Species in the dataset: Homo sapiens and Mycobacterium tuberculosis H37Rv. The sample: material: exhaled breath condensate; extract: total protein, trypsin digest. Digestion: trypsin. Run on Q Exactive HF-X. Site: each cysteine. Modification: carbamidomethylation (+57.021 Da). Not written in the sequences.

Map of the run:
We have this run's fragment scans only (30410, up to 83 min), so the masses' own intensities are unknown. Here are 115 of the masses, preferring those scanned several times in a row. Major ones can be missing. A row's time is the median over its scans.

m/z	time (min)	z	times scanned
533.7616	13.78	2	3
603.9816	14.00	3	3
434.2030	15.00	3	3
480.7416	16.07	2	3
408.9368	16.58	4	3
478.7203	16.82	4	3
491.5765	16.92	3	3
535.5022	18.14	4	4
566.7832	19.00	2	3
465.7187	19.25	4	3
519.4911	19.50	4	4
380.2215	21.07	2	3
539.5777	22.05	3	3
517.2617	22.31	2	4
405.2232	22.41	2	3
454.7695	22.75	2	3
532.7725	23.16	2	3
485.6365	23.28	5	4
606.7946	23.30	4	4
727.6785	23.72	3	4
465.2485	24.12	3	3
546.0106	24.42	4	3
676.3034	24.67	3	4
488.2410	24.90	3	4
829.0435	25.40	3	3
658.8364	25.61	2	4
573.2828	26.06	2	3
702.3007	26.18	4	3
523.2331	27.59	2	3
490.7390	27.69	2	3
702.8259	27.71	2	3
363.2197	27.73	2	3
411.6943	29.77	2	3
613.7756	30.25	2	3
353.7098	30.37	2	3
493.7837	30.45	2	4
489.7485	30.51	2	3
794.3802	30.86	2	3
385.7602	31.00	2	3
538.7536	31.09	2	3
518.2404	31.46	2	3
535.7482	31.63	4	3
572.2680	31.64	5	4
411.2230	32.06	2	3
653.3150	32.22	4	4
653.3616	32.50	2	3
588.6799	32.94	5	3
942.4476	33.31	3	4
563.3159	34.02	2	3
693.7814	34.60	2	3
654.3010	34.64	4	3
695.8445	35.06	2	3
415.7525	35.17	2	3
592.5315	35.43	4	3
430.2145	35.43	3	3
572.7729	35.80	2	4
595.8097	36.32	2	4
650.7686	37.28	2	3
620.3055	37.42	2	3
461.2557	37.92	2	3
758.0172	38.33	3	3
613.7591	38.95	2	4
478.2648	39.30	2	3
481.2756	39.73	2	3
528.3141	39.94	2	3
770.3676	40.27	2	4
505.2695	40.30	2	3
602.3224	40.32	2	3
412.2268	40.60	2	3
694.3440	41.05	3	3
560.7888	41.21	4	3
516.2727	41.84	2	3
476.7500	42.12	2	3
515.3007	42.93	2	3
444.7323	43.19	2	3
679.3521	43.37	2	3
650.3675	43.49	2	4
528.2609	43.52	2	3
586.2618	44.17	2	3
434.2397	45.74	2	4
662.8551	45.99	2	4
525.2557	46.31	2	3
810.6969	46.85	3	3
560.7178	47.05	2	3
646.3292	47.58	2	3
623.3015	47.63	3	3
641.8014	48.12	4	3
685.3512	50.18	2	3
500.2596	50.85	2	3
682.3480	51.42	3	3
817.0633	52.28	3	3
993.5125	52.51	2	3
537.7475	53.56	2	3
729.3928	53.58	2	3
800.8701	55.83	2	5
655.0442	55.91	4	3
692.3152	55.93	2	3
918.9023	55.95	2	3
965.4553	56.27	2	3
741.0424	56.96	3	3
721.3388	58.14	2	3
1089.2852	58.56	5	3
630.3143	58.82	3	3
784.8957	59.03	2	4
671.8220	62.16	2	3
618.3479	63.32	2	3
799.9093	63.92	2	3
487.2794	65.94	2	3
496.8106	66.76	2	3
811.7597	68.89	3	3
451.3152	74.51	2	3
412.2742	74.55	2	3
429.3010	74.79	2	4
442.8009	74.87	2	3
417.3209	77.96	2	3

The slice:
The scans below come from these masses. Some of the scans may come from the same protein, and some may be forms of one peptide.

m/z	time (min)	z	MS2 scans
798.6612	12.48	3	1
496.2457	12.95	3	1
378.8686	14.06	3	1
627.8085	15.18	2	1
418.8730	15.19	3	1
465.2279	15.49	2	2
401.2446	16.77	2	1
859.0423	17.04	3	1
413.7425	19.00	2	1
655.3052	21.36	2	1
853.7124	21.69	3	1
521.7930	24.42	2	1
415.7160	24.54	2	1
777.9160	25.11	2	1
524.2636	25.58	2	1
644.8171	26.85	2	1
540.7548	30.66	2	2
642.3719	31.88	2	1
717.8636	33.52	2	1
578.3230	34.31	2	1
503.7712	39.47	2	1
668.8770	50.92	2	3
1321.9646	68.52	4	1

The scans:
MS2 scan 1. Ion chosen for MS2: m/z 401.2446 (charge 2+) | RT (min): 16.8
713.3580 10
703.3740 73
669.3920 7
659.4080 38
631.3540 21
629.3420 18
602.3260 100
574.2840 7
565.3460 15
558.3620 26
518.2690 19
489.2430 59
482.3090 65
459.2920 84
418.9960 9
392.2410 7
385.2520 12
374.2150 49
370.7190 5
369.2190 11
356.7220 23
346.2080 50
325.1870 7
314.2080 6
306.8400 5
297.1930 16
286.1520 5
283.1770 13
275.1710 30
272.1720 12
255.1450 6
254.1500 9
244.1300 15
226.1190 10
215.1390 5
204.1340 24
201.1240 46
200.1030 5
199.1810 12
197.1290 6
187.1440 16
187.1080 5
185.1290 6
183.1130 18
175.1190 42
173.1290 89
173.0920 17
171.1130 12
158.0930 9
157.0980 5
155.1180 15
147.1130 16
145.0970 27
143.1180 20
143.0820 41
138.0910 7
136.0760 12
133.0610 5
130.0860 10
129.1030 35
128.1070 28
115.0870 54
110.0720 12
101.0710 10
Proposed peptide: AATVIAAGK
Confidence in the match: very high, 99%
Source protein: Conserved protein (Rv3688c, I6X831)
Fragment matches: y5 459.2920; a2 115.0870; y4 346.2080; b2 143.0820; y7 659.4080; y1-H2O 129.1030; y3 275.1710; y6 558.3620; y2 204.1340; y8-H2O(2+) 356.7220; y1 147.1130; b3 244.1300; y1-NH3 130.0860; b3-H2O 226.1190; b4-H2O 325.1870; p-H2O(2+) 392.2410; int(TVI) 314.2080; y2-NH3 187.1080; int(AAG) 200.1030

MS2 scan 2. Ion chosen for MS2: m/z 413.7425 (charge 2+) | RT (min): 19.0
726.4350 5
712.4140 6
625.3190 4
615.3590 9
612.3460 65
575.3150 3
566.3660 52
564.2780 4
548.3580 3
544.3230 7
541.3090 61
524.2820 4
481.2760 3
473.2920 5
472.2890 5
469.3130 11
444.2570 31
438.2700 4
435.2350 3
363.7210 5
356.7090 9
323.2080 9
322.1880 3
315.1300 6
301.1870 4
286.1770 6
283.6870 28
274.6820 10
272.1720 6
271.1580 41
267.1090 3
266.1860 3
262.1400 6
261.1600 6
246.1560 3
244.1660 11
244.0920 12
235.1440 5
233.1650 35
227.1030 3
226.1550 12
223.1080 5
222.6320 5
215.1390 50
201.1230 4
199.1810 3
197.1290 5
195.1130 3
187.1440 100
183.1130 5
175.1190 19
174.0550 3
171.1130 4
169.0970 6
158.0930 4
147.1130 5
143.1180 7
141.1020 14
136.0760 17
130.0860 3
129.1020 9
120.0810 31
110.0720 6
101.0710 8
Proposed peptide: TLAPPTAR
Confidence in the match: very high, 98%
Source protein: Conserved protein (Rv2315c, P71897)
Fragment matches: a2 187.1440; y6 612.3460; y5 541.3090; b2 215.1390; y5(2+) 271.1580; y4 444.2570; y1 175.1190; int(AP-CO) 141.1020; int(AP) 169.0970; b3 286.1770; b2-H2O 197.1290; y4(2+) 222.6320; y5-NH3 524.2820; y1-NH3 158.0930; y2 246.1560; int(PP) 195.1130

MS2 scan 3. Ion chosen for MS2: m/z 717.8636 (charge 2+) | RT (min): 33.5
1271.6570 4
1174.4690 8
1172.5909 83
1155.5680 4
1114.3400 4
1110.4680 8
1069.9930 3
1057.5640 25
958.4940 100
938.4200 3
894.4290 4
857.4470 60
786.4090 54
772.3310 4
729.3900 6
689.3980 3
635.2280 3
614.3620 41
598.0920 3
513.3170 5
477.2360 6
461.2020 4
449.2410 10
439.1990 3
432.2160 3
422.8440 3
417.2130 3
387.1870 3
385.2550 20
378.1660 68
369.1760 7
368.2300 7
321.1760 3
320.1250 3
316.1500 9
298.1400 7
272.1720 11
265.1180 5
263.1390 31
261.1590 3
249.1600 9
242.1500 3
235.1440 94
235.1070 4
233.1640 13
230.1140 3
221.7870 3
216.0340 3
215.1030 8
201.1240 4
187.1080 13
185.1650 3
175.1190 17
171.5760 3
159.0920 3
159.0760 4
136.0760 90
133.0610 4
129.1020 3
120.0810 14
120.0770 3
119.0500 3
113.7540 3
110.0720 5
Proposed peptide: YVDVTAGDTQPLR
Confidence in the match: very high, 99%
Source protein: Haloalkane dehalogenase 1 (dhmA1, P9WMS3)
Fragment matches: y9 958.4940; a2 235.1440; imm(Y) 136.0760; y11 1172.5909; b3 378.1660; y8 857.4470; y7 786.4090; y5 614.3620; b2 263.1390; y10 1057.5640; y3 385.2550; y1 175.1190; int(VD-CO) 187.1080; a4 449.2410; int(DVT) 316.1500; int(VD) 215.1030; int(DVT-H2O) 298.1400; y3-NH3 368.2300; y6 729.3900; b4 477.2360; y4 513.3170; y12 1271.6570; int(VT) 201.1240; y11-NH3 1155.5680; int(DVTA) 387.1870; int(TQ) 230.1140

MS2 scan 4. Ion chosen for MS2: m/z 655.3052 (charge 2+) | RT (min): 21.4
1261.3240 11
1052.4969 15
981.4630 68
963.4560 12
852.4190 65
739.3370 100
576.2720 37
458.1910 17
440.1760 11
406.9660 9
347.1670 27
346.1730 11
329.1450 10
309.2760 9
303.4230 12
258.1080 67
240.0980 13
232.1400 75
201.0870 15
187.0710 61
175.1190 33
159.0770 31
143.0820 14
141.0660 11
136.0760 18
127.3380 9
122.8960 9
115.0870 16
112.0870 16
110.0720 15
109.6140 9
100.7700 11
Proposed peptide: GEAAEIYTQN[Deamidated]GR
Confidence in the match: very high, 99%
Source protein: Conserved protein (Rv3688c, I6X831)
Fragment matches: y6 739.3370; y2 232.1400; y8 981.4630; b3 258.1080; y7 852.4190; b2 187.0710; y5 576.2720; y1 175.1190; a2 159.0770; y3 347.1670; imm(Y) 136.0760; b5 458.1910; imm(R-NH3) 112.0870; int(AA-CO) 115.0870; int(EA) 201.0870; y9 1052.4969; int(AA) 143.0820; b3-H2O 240.0980; b5-H2O 440.1760; b4 329.1450

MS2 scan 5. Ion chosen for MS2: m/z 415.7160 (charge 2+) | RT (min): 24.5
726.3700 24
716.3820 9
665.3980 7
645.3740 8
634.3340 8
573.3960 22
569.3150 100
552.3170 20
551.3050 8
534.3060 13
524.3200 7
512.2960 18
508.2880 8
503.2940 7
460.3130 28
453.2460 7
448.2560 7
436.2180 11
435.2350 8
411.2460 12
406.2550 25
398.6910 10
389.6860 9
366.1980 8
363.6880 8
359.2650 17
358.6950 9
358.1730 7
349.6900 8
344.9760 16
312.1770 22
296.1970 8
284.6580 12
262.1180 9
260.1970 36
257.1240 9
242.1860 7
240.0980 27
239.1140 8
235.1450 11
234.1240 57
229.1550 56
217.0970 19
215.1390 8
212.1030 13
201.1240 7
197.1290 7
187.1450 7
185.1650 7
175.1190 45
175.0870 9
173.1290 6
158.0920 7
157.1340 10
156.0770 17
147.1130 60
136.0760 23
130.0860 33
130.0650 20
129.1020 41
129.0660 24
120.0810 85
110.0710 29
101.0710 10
Proposed peptide: NFGTVHR
Confidence in the match: very high, 99%
Source protein: Haloalkane dehalogenase 1 (dhmA1, P9WMS3)
Fragment matches: y5 569.3150; imm(F) 120.0810; a2 234.1240; y1 175.1190; imm(H) 110.0710; y2 312.1770; y4 512.2960; y3 411.2460; b2 262.1180; y6 716.3820; y6(2+) 358.6950; y5-H2O 551.3050; y6-H2O(2+) 349.6900; y1-NH3 158.0920

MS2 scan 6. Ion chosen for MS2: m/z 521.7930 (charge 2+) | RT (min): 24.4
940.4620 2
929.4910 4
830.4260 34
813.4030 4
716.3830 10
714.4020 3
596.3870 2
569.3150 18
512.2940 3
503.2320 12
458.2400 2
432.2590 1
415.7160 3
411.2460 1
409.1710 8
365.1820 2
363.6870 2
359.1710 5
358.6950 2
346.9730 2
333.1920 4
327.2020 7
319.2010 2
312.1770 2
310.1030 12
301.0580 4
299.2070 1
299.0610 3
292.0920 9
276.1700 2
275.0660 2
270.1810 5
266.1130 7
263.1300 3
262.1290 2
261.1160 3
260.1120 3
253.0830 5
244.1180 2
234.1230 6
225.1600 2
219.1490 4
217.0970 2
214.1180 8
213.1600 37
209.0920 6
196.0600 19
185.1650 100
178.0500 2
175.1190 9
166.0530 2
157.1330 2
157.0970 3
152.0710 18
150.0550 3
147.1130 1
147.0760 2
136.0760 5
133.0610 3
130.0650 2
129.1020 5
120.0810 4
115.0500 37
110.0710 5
Compared with scan 5, this peptide measures about 212.15 Da heavier. Shared peaks include scan 5's y1, y2, y3, y4, y5, y6 and y6(2+).
Proposed peptide: LVNFGTVHR
Confidence in the match: very high, 99%
Source protein: Haloalkane dehalogenase 1 (dhmA1, P9WMS3)
Fragment matches: a2 185.1650; b2 213.1600; y7 830.4260; y5 569.3150; y6 716.3830; y1 175.1190; int(VN) 214.1180; b3 327.2020; imm(H) 110.0710; imm(F) 120.0810; y7-NH3 813.4030; y8 929.4910; y7(2+) 415.7160; y4 512.2940; y2 312.1770; y6(2+) 358.6950; y3 411.2460; a3 299.2070

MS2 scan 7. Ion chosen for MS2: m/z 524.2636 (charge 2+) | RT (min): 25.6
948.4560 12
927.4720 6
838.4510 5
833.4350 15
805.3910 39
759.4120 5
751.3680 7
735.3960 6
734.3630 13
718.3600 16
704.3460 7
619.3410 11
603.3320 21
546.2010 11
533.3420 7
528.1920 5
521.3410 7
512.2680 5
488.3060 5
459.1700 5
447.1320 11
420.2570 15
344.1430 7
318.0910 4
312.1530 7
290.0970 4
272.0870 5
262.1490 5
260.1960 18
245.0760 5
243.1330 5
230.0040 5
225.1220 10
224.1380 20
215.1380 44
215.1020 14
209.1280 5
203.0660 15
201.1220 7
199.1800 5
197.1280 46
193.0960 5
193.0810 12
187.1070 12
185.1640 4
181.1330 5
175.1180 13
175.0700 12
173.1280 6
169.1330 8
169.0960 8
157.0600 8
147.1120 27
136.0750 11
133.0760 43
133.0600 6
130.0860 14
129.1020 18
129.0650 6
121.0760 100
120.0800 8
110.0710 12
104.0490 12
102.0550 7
Proposed peptide: ELSDDEVIK
Confidence in the match: very high, 99%
Source protein: Conserved protein (Rv3688c, I6X831)
Fragment matches: a2 215.1380; y7 805.3910; y1 147.1120; y5 603.3320; y1-H2O 129.1020; y2 260.1960; y6 718.3600; y1-NH3 130.0860; int(SDDE) 447.1320; b2-H2O 225.1220; b3-H2O 312.1530; a1 102.0550; int(DEV) 344.1430; y4 488.3060; b2 243.1330; int(DDEV) 459.1700; int(SDD) 318.0910

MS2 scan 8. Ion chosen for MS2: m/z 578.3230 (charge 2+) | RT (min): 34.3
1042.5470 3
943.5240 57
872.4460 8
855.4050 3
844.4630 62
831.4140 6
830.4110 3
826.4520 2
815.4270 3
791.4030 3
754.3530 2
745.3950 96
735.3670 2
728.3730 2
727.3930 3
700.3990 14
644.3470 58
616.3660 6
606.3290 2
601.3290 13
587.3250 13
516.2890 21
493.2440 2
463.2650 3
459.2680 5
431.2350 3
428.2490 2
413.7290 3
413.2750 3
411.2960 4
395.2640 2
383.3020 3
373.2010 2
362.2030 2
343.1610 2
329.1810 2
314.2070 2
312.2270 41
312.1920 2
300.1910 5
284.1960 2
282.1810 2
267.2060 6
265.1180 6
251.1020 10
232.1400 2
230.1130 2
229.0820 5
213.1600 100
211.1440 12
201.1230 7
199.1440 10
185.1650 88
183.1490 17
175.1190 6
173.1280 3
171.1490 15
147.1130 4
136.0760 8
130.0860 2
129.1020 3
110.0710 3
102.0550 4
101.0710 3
Proposed peptide: IVAGDVPESLR
Confidence in the match: very high, 99%
Source protein: Chaperone protein ClpB (clpB, P9WPD1)
Fragment matches: b2 213.1600; a2 185.1650; y6 700.3990; y5 601.3290; y8 872.4460; y1 175.1190; imm(E) 102.0550; y10 1042.5470; y7 815.4270; int(VAGD) 343.1610; b3 284.1960

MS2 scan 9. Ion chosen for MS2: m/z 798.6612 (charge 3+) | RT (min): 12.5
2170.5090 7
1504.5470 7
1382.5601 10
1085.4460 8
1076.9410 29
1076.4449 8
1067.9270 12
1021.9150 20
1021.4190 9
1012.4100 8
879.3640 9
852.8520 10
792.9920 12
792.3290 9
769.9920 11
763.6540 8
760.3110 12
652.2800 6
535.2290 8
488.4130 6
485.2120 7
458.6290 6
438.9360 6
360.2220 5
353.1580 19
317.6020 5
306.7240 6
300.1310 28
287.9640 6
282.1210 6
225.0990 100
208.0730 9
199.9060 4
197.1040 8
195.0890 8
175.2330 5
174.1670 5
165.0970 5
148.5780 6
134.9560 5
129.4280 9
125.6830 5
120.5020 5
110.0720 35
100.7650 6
Proposed peptide: SHQSSYGQHGSGSSQSSGYGQHGS
Confidence in the match: high, 90%
Source protein: Filaggrin-2 (FLG2, Q5D862, Homo sapiens)
Fragment matches: b2 225.0990; imm(H) 110.0720; y22-NH3(2+) 1076.9410; y3 300.1310; y21(2+) M+1 1021.9150; b3 353.1580; p-NH3(3+) 792.9920; y16(2+) 760.3110; y15 1382.5601; y18(2+) 852.8520; y21(2+) 1021.4190; y8 792.3290; y9 879.3640; b10(2+) 535.2290; y22(2+) 1085.4460; a2 197.1040; int(HG) 195.0890; y11-H2O 1076.4449; y5 485.2120; y3-H2O 282.1210

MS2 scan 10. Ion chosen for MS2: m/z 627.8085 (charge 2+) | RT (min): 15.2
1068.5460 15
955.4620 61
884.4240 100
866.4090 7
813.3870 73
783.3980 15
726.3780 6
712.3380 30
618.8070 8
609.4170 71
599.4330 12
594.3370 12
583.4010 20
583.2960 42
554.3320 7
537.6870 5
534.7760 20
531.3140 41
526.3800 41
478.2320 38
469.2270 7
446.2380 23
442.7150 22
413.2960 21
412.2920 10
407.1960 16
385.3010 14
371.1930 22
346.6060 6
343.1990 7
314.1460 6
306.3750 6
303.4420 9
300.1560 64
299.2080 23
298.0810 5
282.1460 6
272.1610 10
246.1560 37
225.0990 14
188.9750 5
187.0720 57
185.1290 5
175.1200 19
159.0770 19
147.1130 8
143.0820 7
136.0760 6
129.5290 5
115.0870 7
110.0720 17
Proposed peptide: GELAATEHAEAR
Confidence in the match: very high, 99%
Source protein: Conserved protein (Rv3688c, I6X831)
Fragment matches: y8 884.4240; y7 813.3870; b3 300.1560; y9 955.4620; b2 187.0720; y5 583.2960; y9(2+) 478.2320; y2 246.1560; y6 712.3380; y4 446.2380; b4 371.1930; y8(2+) 442.7150; y10(2+) 534.7760; a2 159.0770; y1 175.1200; imm(H) 110.0720; y7(2+) 407.1960; y10 1068.5460; a3 272.1610; p-H2O(2+) 618.8070; int(AA-CO) 115.0870; y9-H2O(2+) 469.2270; a4 343.1990; int(AA) 143.0820; y8-H2O 866.4090; b3-H2O 282.1460; int(LA) 185.1290

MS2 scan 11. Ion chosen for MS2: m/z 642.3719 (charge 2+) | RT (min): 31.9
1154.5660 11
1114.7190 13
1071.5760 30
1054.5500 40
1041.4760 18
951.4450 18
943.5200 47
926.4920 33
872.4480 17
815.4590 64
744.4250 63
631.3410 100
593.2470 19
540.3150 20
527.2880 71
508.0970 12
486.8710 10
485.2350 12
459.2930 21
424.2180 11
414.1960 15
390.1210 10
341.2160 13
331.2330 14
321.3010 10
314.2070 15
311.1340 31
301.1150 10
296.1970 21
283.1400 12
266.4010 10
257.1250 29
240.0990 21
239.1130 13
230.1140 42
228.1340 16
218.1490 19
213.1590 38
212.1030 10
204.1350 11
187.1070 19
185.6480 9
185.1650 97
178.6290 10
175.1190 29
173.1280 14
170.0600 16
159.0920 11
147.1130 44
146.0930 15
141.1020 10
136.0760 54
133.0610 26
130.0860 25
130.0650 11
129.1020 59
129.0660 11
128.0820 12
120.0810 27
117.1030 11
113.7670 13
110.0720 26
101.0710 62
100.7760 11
Proposed peptide: LVQQAIGDQLAK
Confidence in the match: very high, 99%
Source protein: Chaperone protein ClpB (clpB, P9WPD1)
Fragment matches: y6 631.3410; a2 185.1650; y10-H2O(2+) 527.2880; y8 815.4590; y7 744.4250; imm(Q) 101.0710; y1-H2O 129.1020; y9 943.5200; y1 147.1130; y10-NH3 1054.5500; b2 213.1590; y9-NH3 926.4920; y10 1071.5760; int(QQ) 257.1250; y1-NH3 130.0860; y4 459.2930; b5 540.3150; y2 218.1490; int(VQ) 228.1340; y3-NH3 314.2070; int(IGDQ) 414.1960; y3 331.2330; b3 341.2160; int(GDQ) 301.1150

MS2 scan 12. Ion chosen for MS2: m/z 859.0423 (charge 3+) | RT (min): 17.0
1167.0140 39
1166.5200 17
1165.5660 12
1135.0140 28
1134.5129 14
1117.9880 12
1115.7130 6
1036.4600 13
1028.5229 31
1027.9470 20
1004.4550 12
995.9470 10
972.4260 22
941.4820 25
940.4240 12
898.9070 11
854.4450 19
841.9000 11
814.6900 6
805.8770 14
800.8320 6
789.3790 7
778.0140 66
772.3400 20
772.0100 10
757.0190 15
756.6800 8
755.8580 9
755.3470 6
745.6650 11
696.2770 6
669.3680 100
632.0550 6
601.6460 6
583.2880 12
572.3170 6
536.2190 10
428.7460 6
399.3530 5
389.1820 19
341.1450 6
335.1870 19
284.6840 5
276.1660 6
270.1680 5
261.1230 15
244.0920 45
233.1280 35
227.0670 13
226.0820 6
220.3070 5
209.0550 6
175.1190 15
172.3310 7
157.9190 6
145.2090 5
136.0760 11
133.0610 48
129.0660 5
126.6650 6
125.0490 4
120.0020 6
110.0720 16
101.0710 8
Proposed peptide: DQPYQM[Oxidation]DATSEQHSSGQPPQATR
Confidence in the match: very high, 99%
Source protein: Esterase Rv3036c (TB22.2, I6YF08)
Fragment matches: y6 669.3680; y21(3+) 778.0140; b2 244.0920; y21(2+) M+1 1167.0140; int(PY-CO) 233.1280; y10 1028.5229; y21-CH4SO(2+) M+1 1135.0140; y9 941.4820; y18(2+) 972.4260; y19-NH3(2+) 1027.9470; y6(2+) 335.1870; y8 854.4450; int(QPY) 389.1820; y21(2+) 1166.5200; imm(H) 110.0720; int(PY) 261.1230; y1 175.1190; y21-CH4SO(2+) 1134.5129; y15(2+) 805.8770; b2-NH3 227.0670; y19(2+) 1036.4600; y11 1165.5660; y18-CH4SO(2+) 940.4240; y20(2+) 1117.9880; y11(2+) 583.2880; y19-CH4SO(2+) 1004.4550; y20(3+) 745.6650; imm(Y) 136.0760; y17(2+) 898.9070; int(PYQM[Oxidation]) 536.2190; imm(Q) 101.0710; y2 276.1660; b3 341.1450; y5 572.3170; y14(2+) 755.3470; b2-H2O 226.0820

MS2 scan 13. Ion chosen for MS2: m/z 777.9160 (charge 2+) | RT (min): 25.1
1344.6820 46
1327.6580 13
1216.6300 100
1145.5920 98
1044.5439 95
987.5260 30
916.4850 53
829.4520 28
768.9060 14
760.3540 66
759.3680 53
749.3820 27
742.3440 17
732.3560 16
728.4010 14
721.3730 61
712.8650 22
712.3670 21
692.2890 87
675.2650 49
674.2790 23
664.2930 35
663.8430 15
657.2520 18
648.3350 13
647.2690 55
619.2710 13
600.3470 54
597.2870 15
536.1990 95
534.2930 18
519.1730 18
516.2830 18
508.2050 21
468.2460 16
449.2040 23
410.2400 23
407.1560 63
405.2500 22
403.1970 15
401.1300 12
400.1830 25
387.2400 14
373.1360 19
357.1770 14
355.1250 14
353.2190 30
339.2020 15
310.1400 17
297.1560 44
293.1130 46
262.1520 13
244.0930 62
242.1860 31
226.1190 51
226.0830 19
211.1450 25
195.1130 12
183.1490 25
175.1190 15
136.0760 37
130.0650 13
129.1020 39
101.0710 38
Proposed peptide: LPQATGASTQPQLSR
Confidence in the match: very high, 99%
Source protein: Chaperone protein ClpB (clpB, P9WPD1)
Fragment matches: y12 1216.6300; y11 1145.5920; y10 1044.5439; y14(2+) 721.3730; y5 600.3470; y8 916.4850; y13 1344.6820; int(PQA) 297.1560; imm(Q) 101.0710; y9 987.5260; y7 829.4520; b2 211.1450; a2 183.1490; b4 410.2400; y14-NH3(2+) 712.8650; y14-H2O(2+) 712.3670; y13-H2O(2+) 663.8430; b3 339.2020; y1 175.1190; y6 728.4010; p-H2O(2+) 768.9060; y2 262.1520; y13-NH3 1327.6580

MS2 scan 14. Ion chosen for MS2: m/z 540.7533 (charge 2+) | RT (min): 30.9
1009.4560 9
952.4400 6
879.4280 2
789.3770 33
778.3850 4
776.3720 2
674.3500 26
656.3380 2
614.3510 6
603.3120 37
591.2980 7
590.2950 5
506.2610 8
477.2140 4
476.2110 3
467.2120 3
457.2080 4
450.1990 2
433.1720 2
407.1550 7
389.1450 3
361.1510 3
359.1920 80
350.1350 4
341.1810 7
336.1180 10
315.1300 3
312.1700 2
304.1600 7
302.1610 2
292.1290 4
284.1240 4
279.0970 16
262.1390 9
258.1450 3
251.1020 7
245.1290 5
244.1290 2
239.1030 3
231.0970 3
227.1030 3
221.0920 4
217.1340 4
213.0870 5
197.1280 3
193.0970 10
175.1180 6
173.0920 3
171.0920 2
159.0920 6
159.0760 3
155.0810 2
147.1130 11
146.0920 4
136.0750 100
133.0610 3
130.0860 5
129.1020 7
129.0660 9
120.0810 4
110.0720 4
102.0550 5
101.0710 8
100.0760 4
Proposed peptide: AGYDAPFPDK
Confidence in the match: very high, 99%
Source protein: Haloalkane dehalogenase 1 (dhmA1, P9WMS3)
Fragment matches: imm(Y) 136.0750; y3 359.1920; y5 603.3120; y7 789.3770; y6 674.3500; int(YD) 279.0970; y1 147.1130; int(GYD) 336.1180; int(GY-CO) 193.0970; y2 262.1390; y9 1009.4560; b2 129.0660; y4 506.2610; a2 101.0710; y1-H2O 129.1020; y3-H2O 341.1810; b4 407.1550; int(YD-CO) 251.1020; y8 952.4400; y1-NH3 130.0860; int(PD) 213.0870; int(PF) 245.1290; imm(F) 120.0810; int(YDA) 350.1350; int(PFPD) 457.2080; int(PF-CO) 217.1340; int(GY) 221.0920; b3 292.1290; int(DAP) 284.1240; b4-H2O 389.1450; y2-H2O 244.1290; y6-H2O 656.3380; y5(2+) 302.1610

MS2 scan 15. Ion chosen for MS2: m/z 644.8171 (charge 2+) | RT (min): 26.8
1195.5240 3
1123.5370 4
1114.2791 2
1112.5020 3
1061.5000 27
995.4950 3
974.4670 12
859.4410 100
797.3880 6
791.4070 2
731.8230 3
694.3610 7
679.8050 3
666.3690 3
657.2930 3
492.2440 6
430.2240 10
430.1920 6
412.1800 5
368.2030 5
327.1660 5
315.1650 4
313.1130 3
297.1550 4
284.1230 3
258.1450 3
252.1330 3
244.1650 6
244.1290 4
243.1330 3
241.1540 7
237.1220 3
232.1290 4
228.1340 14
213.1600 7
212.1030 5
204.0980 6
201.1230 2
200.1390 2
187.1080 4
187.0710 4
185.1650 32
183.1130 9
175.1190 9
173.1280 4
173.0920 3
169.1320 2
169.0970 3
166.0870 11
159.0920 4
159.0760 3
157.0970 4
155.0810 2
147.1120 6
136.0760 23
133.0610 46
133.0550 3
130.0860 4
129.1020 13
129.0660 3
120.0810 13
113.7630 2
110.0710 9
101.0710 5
Proposed peptide: AGVSDPNRPTGAF
Confidence in the match: very high, 99%
Source protein: Chaperone protein ClpB (clpB, P9WPD1)
Fragment matches: y8 859.4410; y10 1061.5000; b3 228.1340; imm(F) 120.0810; int(GV-CO) 129.1020; y9 974.4670; y1 166.0870; y8(2+) 430.2240; b8 797.3880; b5 430.1920; y5 492.2440; int(PN) 212.1030; a2 101.0710; b5-H2O 412.1800; int(PTGA) 327.1660; int(PNR) 368.2030; int(GVS) 244.1290; int(VS) 187.1080; b4 315.1650; int(GV) 157.0970; b4-H2O 297.1550; b12 1123.5370; b2 129.0660; y2 237.1220; b10 995.4950; int(TG) 159.0760; int(VS-H2O) 169.0970; a3 200.1390

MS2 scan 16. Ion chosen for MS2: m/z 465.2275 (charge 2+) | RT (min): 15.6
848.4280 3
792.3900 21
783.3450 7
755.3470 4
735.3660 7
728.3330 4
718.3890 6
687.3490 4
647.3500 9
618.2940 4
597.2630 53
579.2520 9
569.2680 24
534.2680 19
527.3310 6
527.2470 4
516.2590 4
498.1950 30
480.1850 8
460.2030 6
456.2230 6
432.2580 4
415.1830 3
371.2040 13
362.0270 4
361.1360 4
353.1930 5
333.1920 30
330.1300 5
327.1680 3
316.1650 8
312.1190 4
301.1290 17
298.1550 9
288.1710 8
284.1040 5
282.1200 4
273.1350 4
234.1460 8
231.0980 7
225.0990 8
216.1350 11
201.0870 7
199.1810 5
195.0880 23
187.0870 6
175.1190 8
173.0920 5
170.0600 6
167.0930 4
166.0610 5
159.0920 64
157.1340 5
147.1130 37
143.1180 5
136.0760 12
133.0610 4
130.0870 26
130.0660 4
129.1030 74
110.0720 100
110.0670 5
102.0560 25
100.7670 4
Proposed peptide: HGSSQ[Deamidated]VWK
Confidence in the match: high, 95%
Source protein: Filaggrin-2 (FLG2, Q5D862, Homo sapiens)
Fragment matches: imm(H) 110.0720; y1-H2O 129.1030; imm(W) 159.0920; b6 597.2630; y1 147.1130; y2 333.1920; b5 498.1950; y1-NH3 130.0870; a6 569.2680; b2 195.0880; y7 792.3900; b6-H2O 579.2520; y2-NH3 316.1650; b5-H2O 480.1850; y6 735.3660; b7 783.3450; p-H2O(2+) 456.2230; a2 167.0930; int(GSSQ[Deamidated]) 361.1360; b3 282.1200; y3 432.2580; a7 755.3470

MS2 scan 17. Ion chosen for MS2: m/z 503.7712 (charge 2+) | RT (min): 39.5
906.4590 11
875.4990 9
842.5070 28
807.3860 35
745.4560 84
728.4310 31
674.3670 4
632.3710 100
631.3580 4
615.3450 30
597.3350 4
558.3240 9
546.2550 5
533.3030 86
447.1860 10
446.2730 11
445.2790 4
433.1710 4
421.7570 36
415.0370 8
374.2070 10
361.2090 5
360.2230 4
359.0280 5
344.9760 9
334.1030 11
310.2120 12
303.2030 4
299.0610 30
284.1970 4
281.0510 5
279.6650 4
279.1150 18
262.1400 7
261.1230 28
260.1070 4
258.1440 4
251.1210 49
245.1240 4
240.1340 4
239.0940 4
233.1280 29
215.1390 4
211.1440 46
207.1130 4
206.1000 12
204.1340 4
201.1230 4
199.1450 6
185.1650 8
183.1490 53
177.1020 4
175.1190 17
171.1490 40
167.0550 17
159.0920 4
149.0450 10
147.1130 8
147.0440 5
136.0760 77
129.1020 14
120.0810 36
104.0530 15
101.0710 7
Proposed peptide: MFLGPTGVGK
Confidence in the match: very high, 98%
Source protein: Chaperone protein ClpB (clpB, P9WPD1)
Fragment matches: a2 251.1210; imm(F) 120.0810; y8 728.4310; y7 615.3450; b2 279.1150; imm(M) 104.0530; y1-H2O 129.1020; y9 875.4990; y6 558.3240; y1 147.1130; y4 360.2230; y7-H2O 597.3350; y6(2+) 279.6650; y2 204.1340; y3 303.2030

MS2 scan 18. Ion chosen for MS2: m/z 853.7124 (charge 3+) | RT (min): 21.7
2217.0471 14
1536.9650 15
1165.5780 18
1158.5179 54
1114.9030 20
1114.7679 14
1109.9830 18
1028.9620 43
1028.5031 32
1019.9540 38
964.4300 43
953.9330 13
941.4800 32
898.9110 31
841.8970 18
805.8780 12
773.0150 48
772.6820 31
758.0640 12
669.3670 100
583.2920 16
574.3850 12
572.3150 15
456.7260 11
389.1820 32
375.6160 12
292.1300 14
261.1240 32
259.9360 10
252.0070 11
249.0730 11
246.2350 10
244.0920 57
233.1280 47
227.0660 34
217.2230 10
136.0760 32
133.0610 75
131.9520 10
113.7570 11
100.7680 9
Compared with scan 12, the neutral mass is about 15.99 Da lighter. Recurring here: that scan's y5, y6, y9, y10, y11, y11(2+), y15(2+) and y17(2+). Moved by the same mass, divided by the ion's charge: scan 12's y18(2+) to 964.4300, y20(2+) to 1109.9830, y21(2+) to 1158.5179, y21(3+) to 772.6820.
Proposed peptide: DQPYQMDATSEQHSSGQPPQATR
Confidence in the match: high, 90%
Source protein: Esterase Rv3036c (TB22.2, I6YF08)
Fragment matches: y6 669.3670; b2 244.0920; y21(2+) 1158.5179; y21(3+) M+1 773.0150; int(PY-CO) 233.1280; y18(2+) 964.4300; y19-NH3(2+) 1019.9540; b2-NH3 227.0660; int(QPY) 389.1820; y10 1028.5031; imm(Y) 136.0760; y9 941.4800; int(PY) 261.1240; y17(2+) 898.9110; y21(3+) 772.6820; y11 1165.5780; y20(2+) 1109.9830; y11(2+) 583.2920; y5 572.3150; int(YQ) 292.1300; y15(2+) 805.8780

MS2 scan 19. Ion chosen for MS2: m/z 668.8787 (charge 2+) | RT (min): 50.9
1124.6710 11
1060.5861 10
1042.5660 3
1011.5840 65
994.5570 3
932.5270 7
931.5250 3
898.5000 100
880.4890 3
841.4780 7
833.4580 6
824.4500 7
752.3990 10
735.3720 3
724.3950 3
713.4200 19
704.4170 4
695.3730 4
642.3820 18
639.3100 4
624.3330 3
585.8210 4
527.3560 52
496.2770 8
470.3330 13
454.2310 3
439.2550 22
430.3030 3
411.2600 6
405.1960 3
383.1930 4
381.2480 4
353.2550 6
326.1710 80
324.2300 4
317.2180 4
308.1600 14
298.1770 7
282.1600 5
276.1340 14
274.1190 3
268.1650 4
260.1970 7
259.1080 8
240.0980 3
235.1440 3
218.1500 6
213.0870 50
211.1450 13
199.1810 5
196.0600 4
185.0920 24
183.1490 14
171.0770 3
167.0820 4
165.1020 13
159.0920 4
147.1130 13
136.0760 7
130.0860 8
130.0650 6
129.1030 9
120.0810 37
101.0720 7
Proposed peptide: DPILGQADGPLIK
Confidence in the match: very high, 99%
Source protein: Haloalkane dehalogenase 1 (dhmA1, P9WMS3)
Fragment matches: y9 898.5000; b3 326.1710; y10 1011.5840; y5 527.3560; b2 213.0870; a2 185.0920; b4 439.2550; y7 713.4200; y6 642.3820; b3-H2O 308.1600; int(PI-CO) 183.1490; int(PI) 211.1450; y4 470.3330; y1 147.1130; y11 1124.6710; y1-H2O 129.1030; y1-NH3 130.0860; b5 496.2770; imm(Q) 101.0720; y8 841.4780; y8-NH3 824.4500; y2 260.1970; a3 298.1770; a4 411.2600; int(PIL) 324.2300; int(DGPL) 383.1930; b7 695.3730; int(PILG) 381.2480; int(GPL) 268.1650; y10-NH3 994.5570; y9-H2O 880.4890; b6 624.3330

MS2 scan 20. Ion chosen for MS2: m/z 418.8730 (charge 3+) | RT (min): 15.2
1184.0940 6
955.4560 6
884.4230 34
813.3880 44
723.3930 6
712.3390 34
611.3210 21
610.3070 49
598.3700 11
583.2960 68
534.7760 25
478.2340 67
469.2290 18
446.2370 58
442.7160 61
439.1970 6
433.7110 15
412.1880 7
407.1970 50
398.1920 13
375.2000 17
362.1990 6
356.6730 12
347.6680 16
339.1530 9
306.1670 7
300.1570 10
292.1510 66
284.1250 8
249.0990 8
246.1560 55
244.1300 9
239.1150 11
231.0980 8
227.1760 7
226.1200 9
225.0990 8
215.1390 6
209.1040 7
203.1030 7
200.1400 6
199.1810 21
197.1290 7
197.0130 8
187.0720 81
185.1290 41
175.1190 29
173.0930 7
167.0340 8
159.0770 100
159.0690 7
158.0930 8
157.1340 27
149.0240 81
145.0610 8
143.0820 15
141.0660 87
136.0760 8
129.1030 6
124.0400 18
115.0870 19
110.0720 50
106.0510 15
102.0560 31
The same neutral mass as scan 10, at another charge and at about the same time. The peaks in common include that scan's y6, y7, y7(2+), y8, y8(2+), y9, y9(2+) and y10(2+).
Proposed peptide: GELAATEHAEAR
Confidence in the match: very high, 99%
Source protein: Conserved protein (Rv3688c, I6X831)
Fragment matches: a2 159.0770; b2 187.0720; y5 583.2960; y9(2+) 478.2340; y5(2+) 292.1510; y8(2+) 442.7160; y4 446.2370; y2 246.1560; imm(H) 110.0720; y7(2+) 407.1970; y7 813.3880; int(LA) 185.1290; y6 712.3390; y8 884.4230; imm(E) 102.0560; y1 175.1190; int(LA-CO) 157.1340; y10(2+) 534.7760; int(AA-CO) 115.0870; y9-H2O(2+) 469.2290; y3 375.2000; y6-H2O(2+) 347.6680; y8-H2O(2+) 433.7110; int(AA) 143.0820; y7-H2O(2+) 398.1920; y6(2+) 356.6730; b3 300.1570; int(AAT) 244.1300; int(AAT-H2O) 226.1200; int(TE) 231.0980; y1-NH3 158.0930; int(TE-CO) 203.1030; int(HA) 209.1040; int(AT) 173.0930; y9 955.4560; int(ATEH) 439.1970

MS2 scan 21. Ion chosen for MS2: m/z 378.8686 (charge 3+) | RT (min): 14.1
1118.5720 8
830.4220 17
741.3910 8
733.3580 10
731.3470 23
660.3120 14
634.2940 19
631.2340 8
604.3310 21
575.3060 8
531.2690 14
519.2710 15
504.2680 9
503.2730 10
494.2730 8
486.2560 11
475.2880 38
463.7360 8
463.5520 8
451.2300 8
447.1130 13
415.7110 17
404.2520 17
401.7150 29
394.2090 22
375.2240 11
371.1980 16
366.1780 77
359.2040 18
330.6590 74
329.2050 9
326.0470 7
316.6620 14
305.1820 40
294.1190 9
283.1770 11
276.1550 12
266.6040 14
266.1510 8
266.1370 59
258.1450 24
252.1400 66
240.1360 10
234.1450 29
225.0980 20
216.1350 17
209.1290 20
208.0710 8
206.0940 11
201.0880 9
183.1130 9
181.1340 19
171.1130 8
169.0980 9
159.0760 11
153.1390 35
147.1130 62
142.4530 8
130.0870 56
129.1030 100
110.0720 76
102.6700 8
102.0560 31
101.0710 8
Proposed peptide: MASRVDAVASK
Confidence in the match: moderate, 80%
Alternative assignments: none of these, very low, 20%
Source protein: Charged multivesicular body protein 1a (CHMP1A, Q9HD42, Homo sapiens), if the peptide is right
Fragment matches: y1-H2O 129.1030; b7(2+) 366.1780; b6(2+) 330.6590; y1 147.1130; y1-NH3 130.0870; y3 305.1820; y5 475.2880; y2 234.1450; int(VAS) 258.1450; b7 731.3470; y2-H2O 216.1350; y4 404.2520; b8(2+) 415.7110; b8 830.4220; b6 660.3120; int(VAS-H2O) 240.1360; b9(2+) 451.2300

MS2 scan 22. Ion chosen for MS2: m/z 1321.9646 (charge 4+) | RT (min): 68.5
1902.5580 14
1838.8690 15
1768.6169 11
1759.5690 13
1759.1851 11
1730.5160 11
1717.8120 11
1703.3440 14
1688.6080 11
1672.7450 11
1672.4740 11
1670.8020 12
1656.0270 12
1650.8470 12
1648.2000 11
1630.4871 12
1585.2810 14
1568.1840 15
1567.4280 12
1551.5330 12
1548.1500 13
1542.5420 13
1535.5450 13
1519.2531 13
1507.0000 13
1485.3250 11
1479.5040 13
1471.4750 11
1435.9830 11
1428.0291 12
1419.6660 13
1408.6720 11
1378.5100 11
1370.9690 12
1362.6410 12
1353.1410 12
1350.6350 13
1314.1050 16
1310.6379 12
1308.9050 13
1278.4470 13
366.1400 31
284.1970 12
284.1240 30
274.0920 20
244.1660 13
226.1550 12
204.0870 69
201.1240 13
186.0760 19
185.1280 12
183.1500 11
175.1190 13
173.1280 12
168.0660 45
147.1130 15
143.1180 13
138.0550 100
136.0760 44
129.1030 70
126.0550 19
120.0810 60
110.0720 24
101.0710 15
Proposed peptide: unidentified

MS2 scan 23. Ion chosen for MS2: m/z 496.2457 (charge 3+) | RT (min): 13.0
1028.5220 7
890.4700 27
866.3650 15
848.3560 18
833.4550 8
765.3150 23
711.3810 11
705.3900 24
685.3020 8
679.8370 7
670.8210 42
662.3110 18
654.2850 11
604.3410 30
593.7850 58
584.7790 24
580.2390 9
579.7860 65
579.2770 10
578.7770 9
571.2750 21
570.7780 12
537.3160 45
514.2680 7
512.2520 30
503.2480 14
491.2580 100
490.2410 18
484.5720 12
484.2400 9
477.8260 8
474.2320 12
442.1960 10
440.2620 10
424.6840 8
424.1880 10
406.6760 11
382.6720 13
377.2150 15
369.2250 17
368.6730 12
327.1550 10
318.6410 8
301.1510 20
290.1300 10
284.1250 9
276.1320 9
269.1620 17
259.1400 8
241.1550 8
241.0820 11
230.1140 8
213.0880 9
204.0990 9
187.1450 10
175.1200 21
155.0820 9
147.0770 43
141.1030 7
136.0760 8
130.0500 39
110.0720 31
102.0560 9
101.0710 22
Proposed peptide: QETTHGQTINTTR
Confidence in the match: very high, 99%
Source protein: Filaggrin-2 (FLG2, Q5D862, Homo sapiens)
Fragment matches: y4 491.2580; imm(H) 110.0720; y5 604.3410; y8 890.4700; y6 705.3900; b7-NH3 765.3150; a1 101.0710; y1 175.1200; p-H2O(3+) 490.2410; b8-NH3 866.3650; y3 377.2150; b7-H2O(2+) 382.6720; y4-NH3 474.2320; b2-NH3 241.0820; b6 654.2850; b5-H2O(2+) 290.1300; b8(2+) 442.1960; b5-NH3 580.2390; imm(E) 102.0560; y2-NH3 259.1400; y7 833.4550; b6-H2O(2+) 318.6410; a2 230.1140; y9(2+) 514.2680; y12(2+) 679.8370

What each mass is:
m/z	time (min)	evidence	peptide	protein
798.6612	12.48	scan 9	SHQSSYGQHGSGSSQSSGYGQHGS	FLG2
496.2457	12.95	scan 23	QETTHGQTINTTR	FLG2
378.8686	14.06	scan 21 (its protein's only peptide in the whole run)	MASRVDAVASK (uncertain)	CHMP1A, if the peptide is right (rests on one peptide)
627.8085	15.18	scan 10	GELAATEHAEAR	Conserved protein (I6X831)
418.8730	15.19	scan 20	GELAATEHAEAR	Conserved protein (I6X831)
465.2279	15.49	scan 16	HGSSQ[Deamidated]VWK	FLG2
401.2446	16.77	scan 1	AATVIAAGK	Conserved protein (I6X831)
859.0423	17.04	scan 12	DQPYQM[Oxidation]DATSEQHSSGQPPQATR	TB22.2
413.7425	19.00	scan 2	TLAPPTAR	Conserved protein (P71897)
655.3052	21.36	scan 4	GEAAEIYTQN[Deamidated]GR	Conserved protein (I6X831)
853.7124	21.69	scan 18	DQPYQMDATSEQHSSGQPPQATR	TB22.2
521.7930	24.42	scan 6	LVNFGTVHR	dhmA1
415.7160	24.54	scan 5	NFGTVHR	dhmA1
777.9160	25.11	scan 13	LPQATGASTQPQLSR	clpB
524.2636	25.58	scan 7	ELSDDEVIK	Conserved protein (I6X831)
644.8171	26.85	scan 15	AGVSDPNRPTGAF	clpB
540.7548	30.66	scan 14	AGYDAPFPDK	dhmA1
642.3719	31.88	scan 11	LVQQAIGDQLAK	clpB
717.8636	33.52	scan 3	YVDVTAGDTQPLR	dhmA1
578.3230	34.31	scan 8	IVAGDVPESLR	clpB
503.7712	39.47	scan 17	MFLGPTGVGK	clpB
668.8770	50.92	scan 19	DPILGQADGPLIK	dhmA1
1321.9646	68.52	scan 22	unlabelled	-

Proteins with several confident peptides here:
- Scans 1, 4, 7, 10 and 20: 4 peptides of Conserved protein (Rv3688c, I6X831). These scans cover residues 46-54, 64-87 and 132-140 of its 154 residues.
- Scans 3, 5, 6, 14 and 19: 5 peptides of Haloalkane dehalogenase 1 (dhmA1, P9WMS3). These scans cover residues 23-35, 179-187, 194-203 and 250-262 of its 300 residues.
- Scans 8, 11, 13, 15 and 17: 5 peptides of Chaperone protein ClpB (clpB, P9WPD1). These scans cover residues 71-85, 223-233, 591-613 and 810-821 of its 848 residues.
- Scans 9, 16 and 23: 3 peptides of Filaggrin-2 (FLG2, Q5D862, Homo sapiens). These scans cover residues 840-863, 1236-1248 and 2338-2345 of its 2391 residues.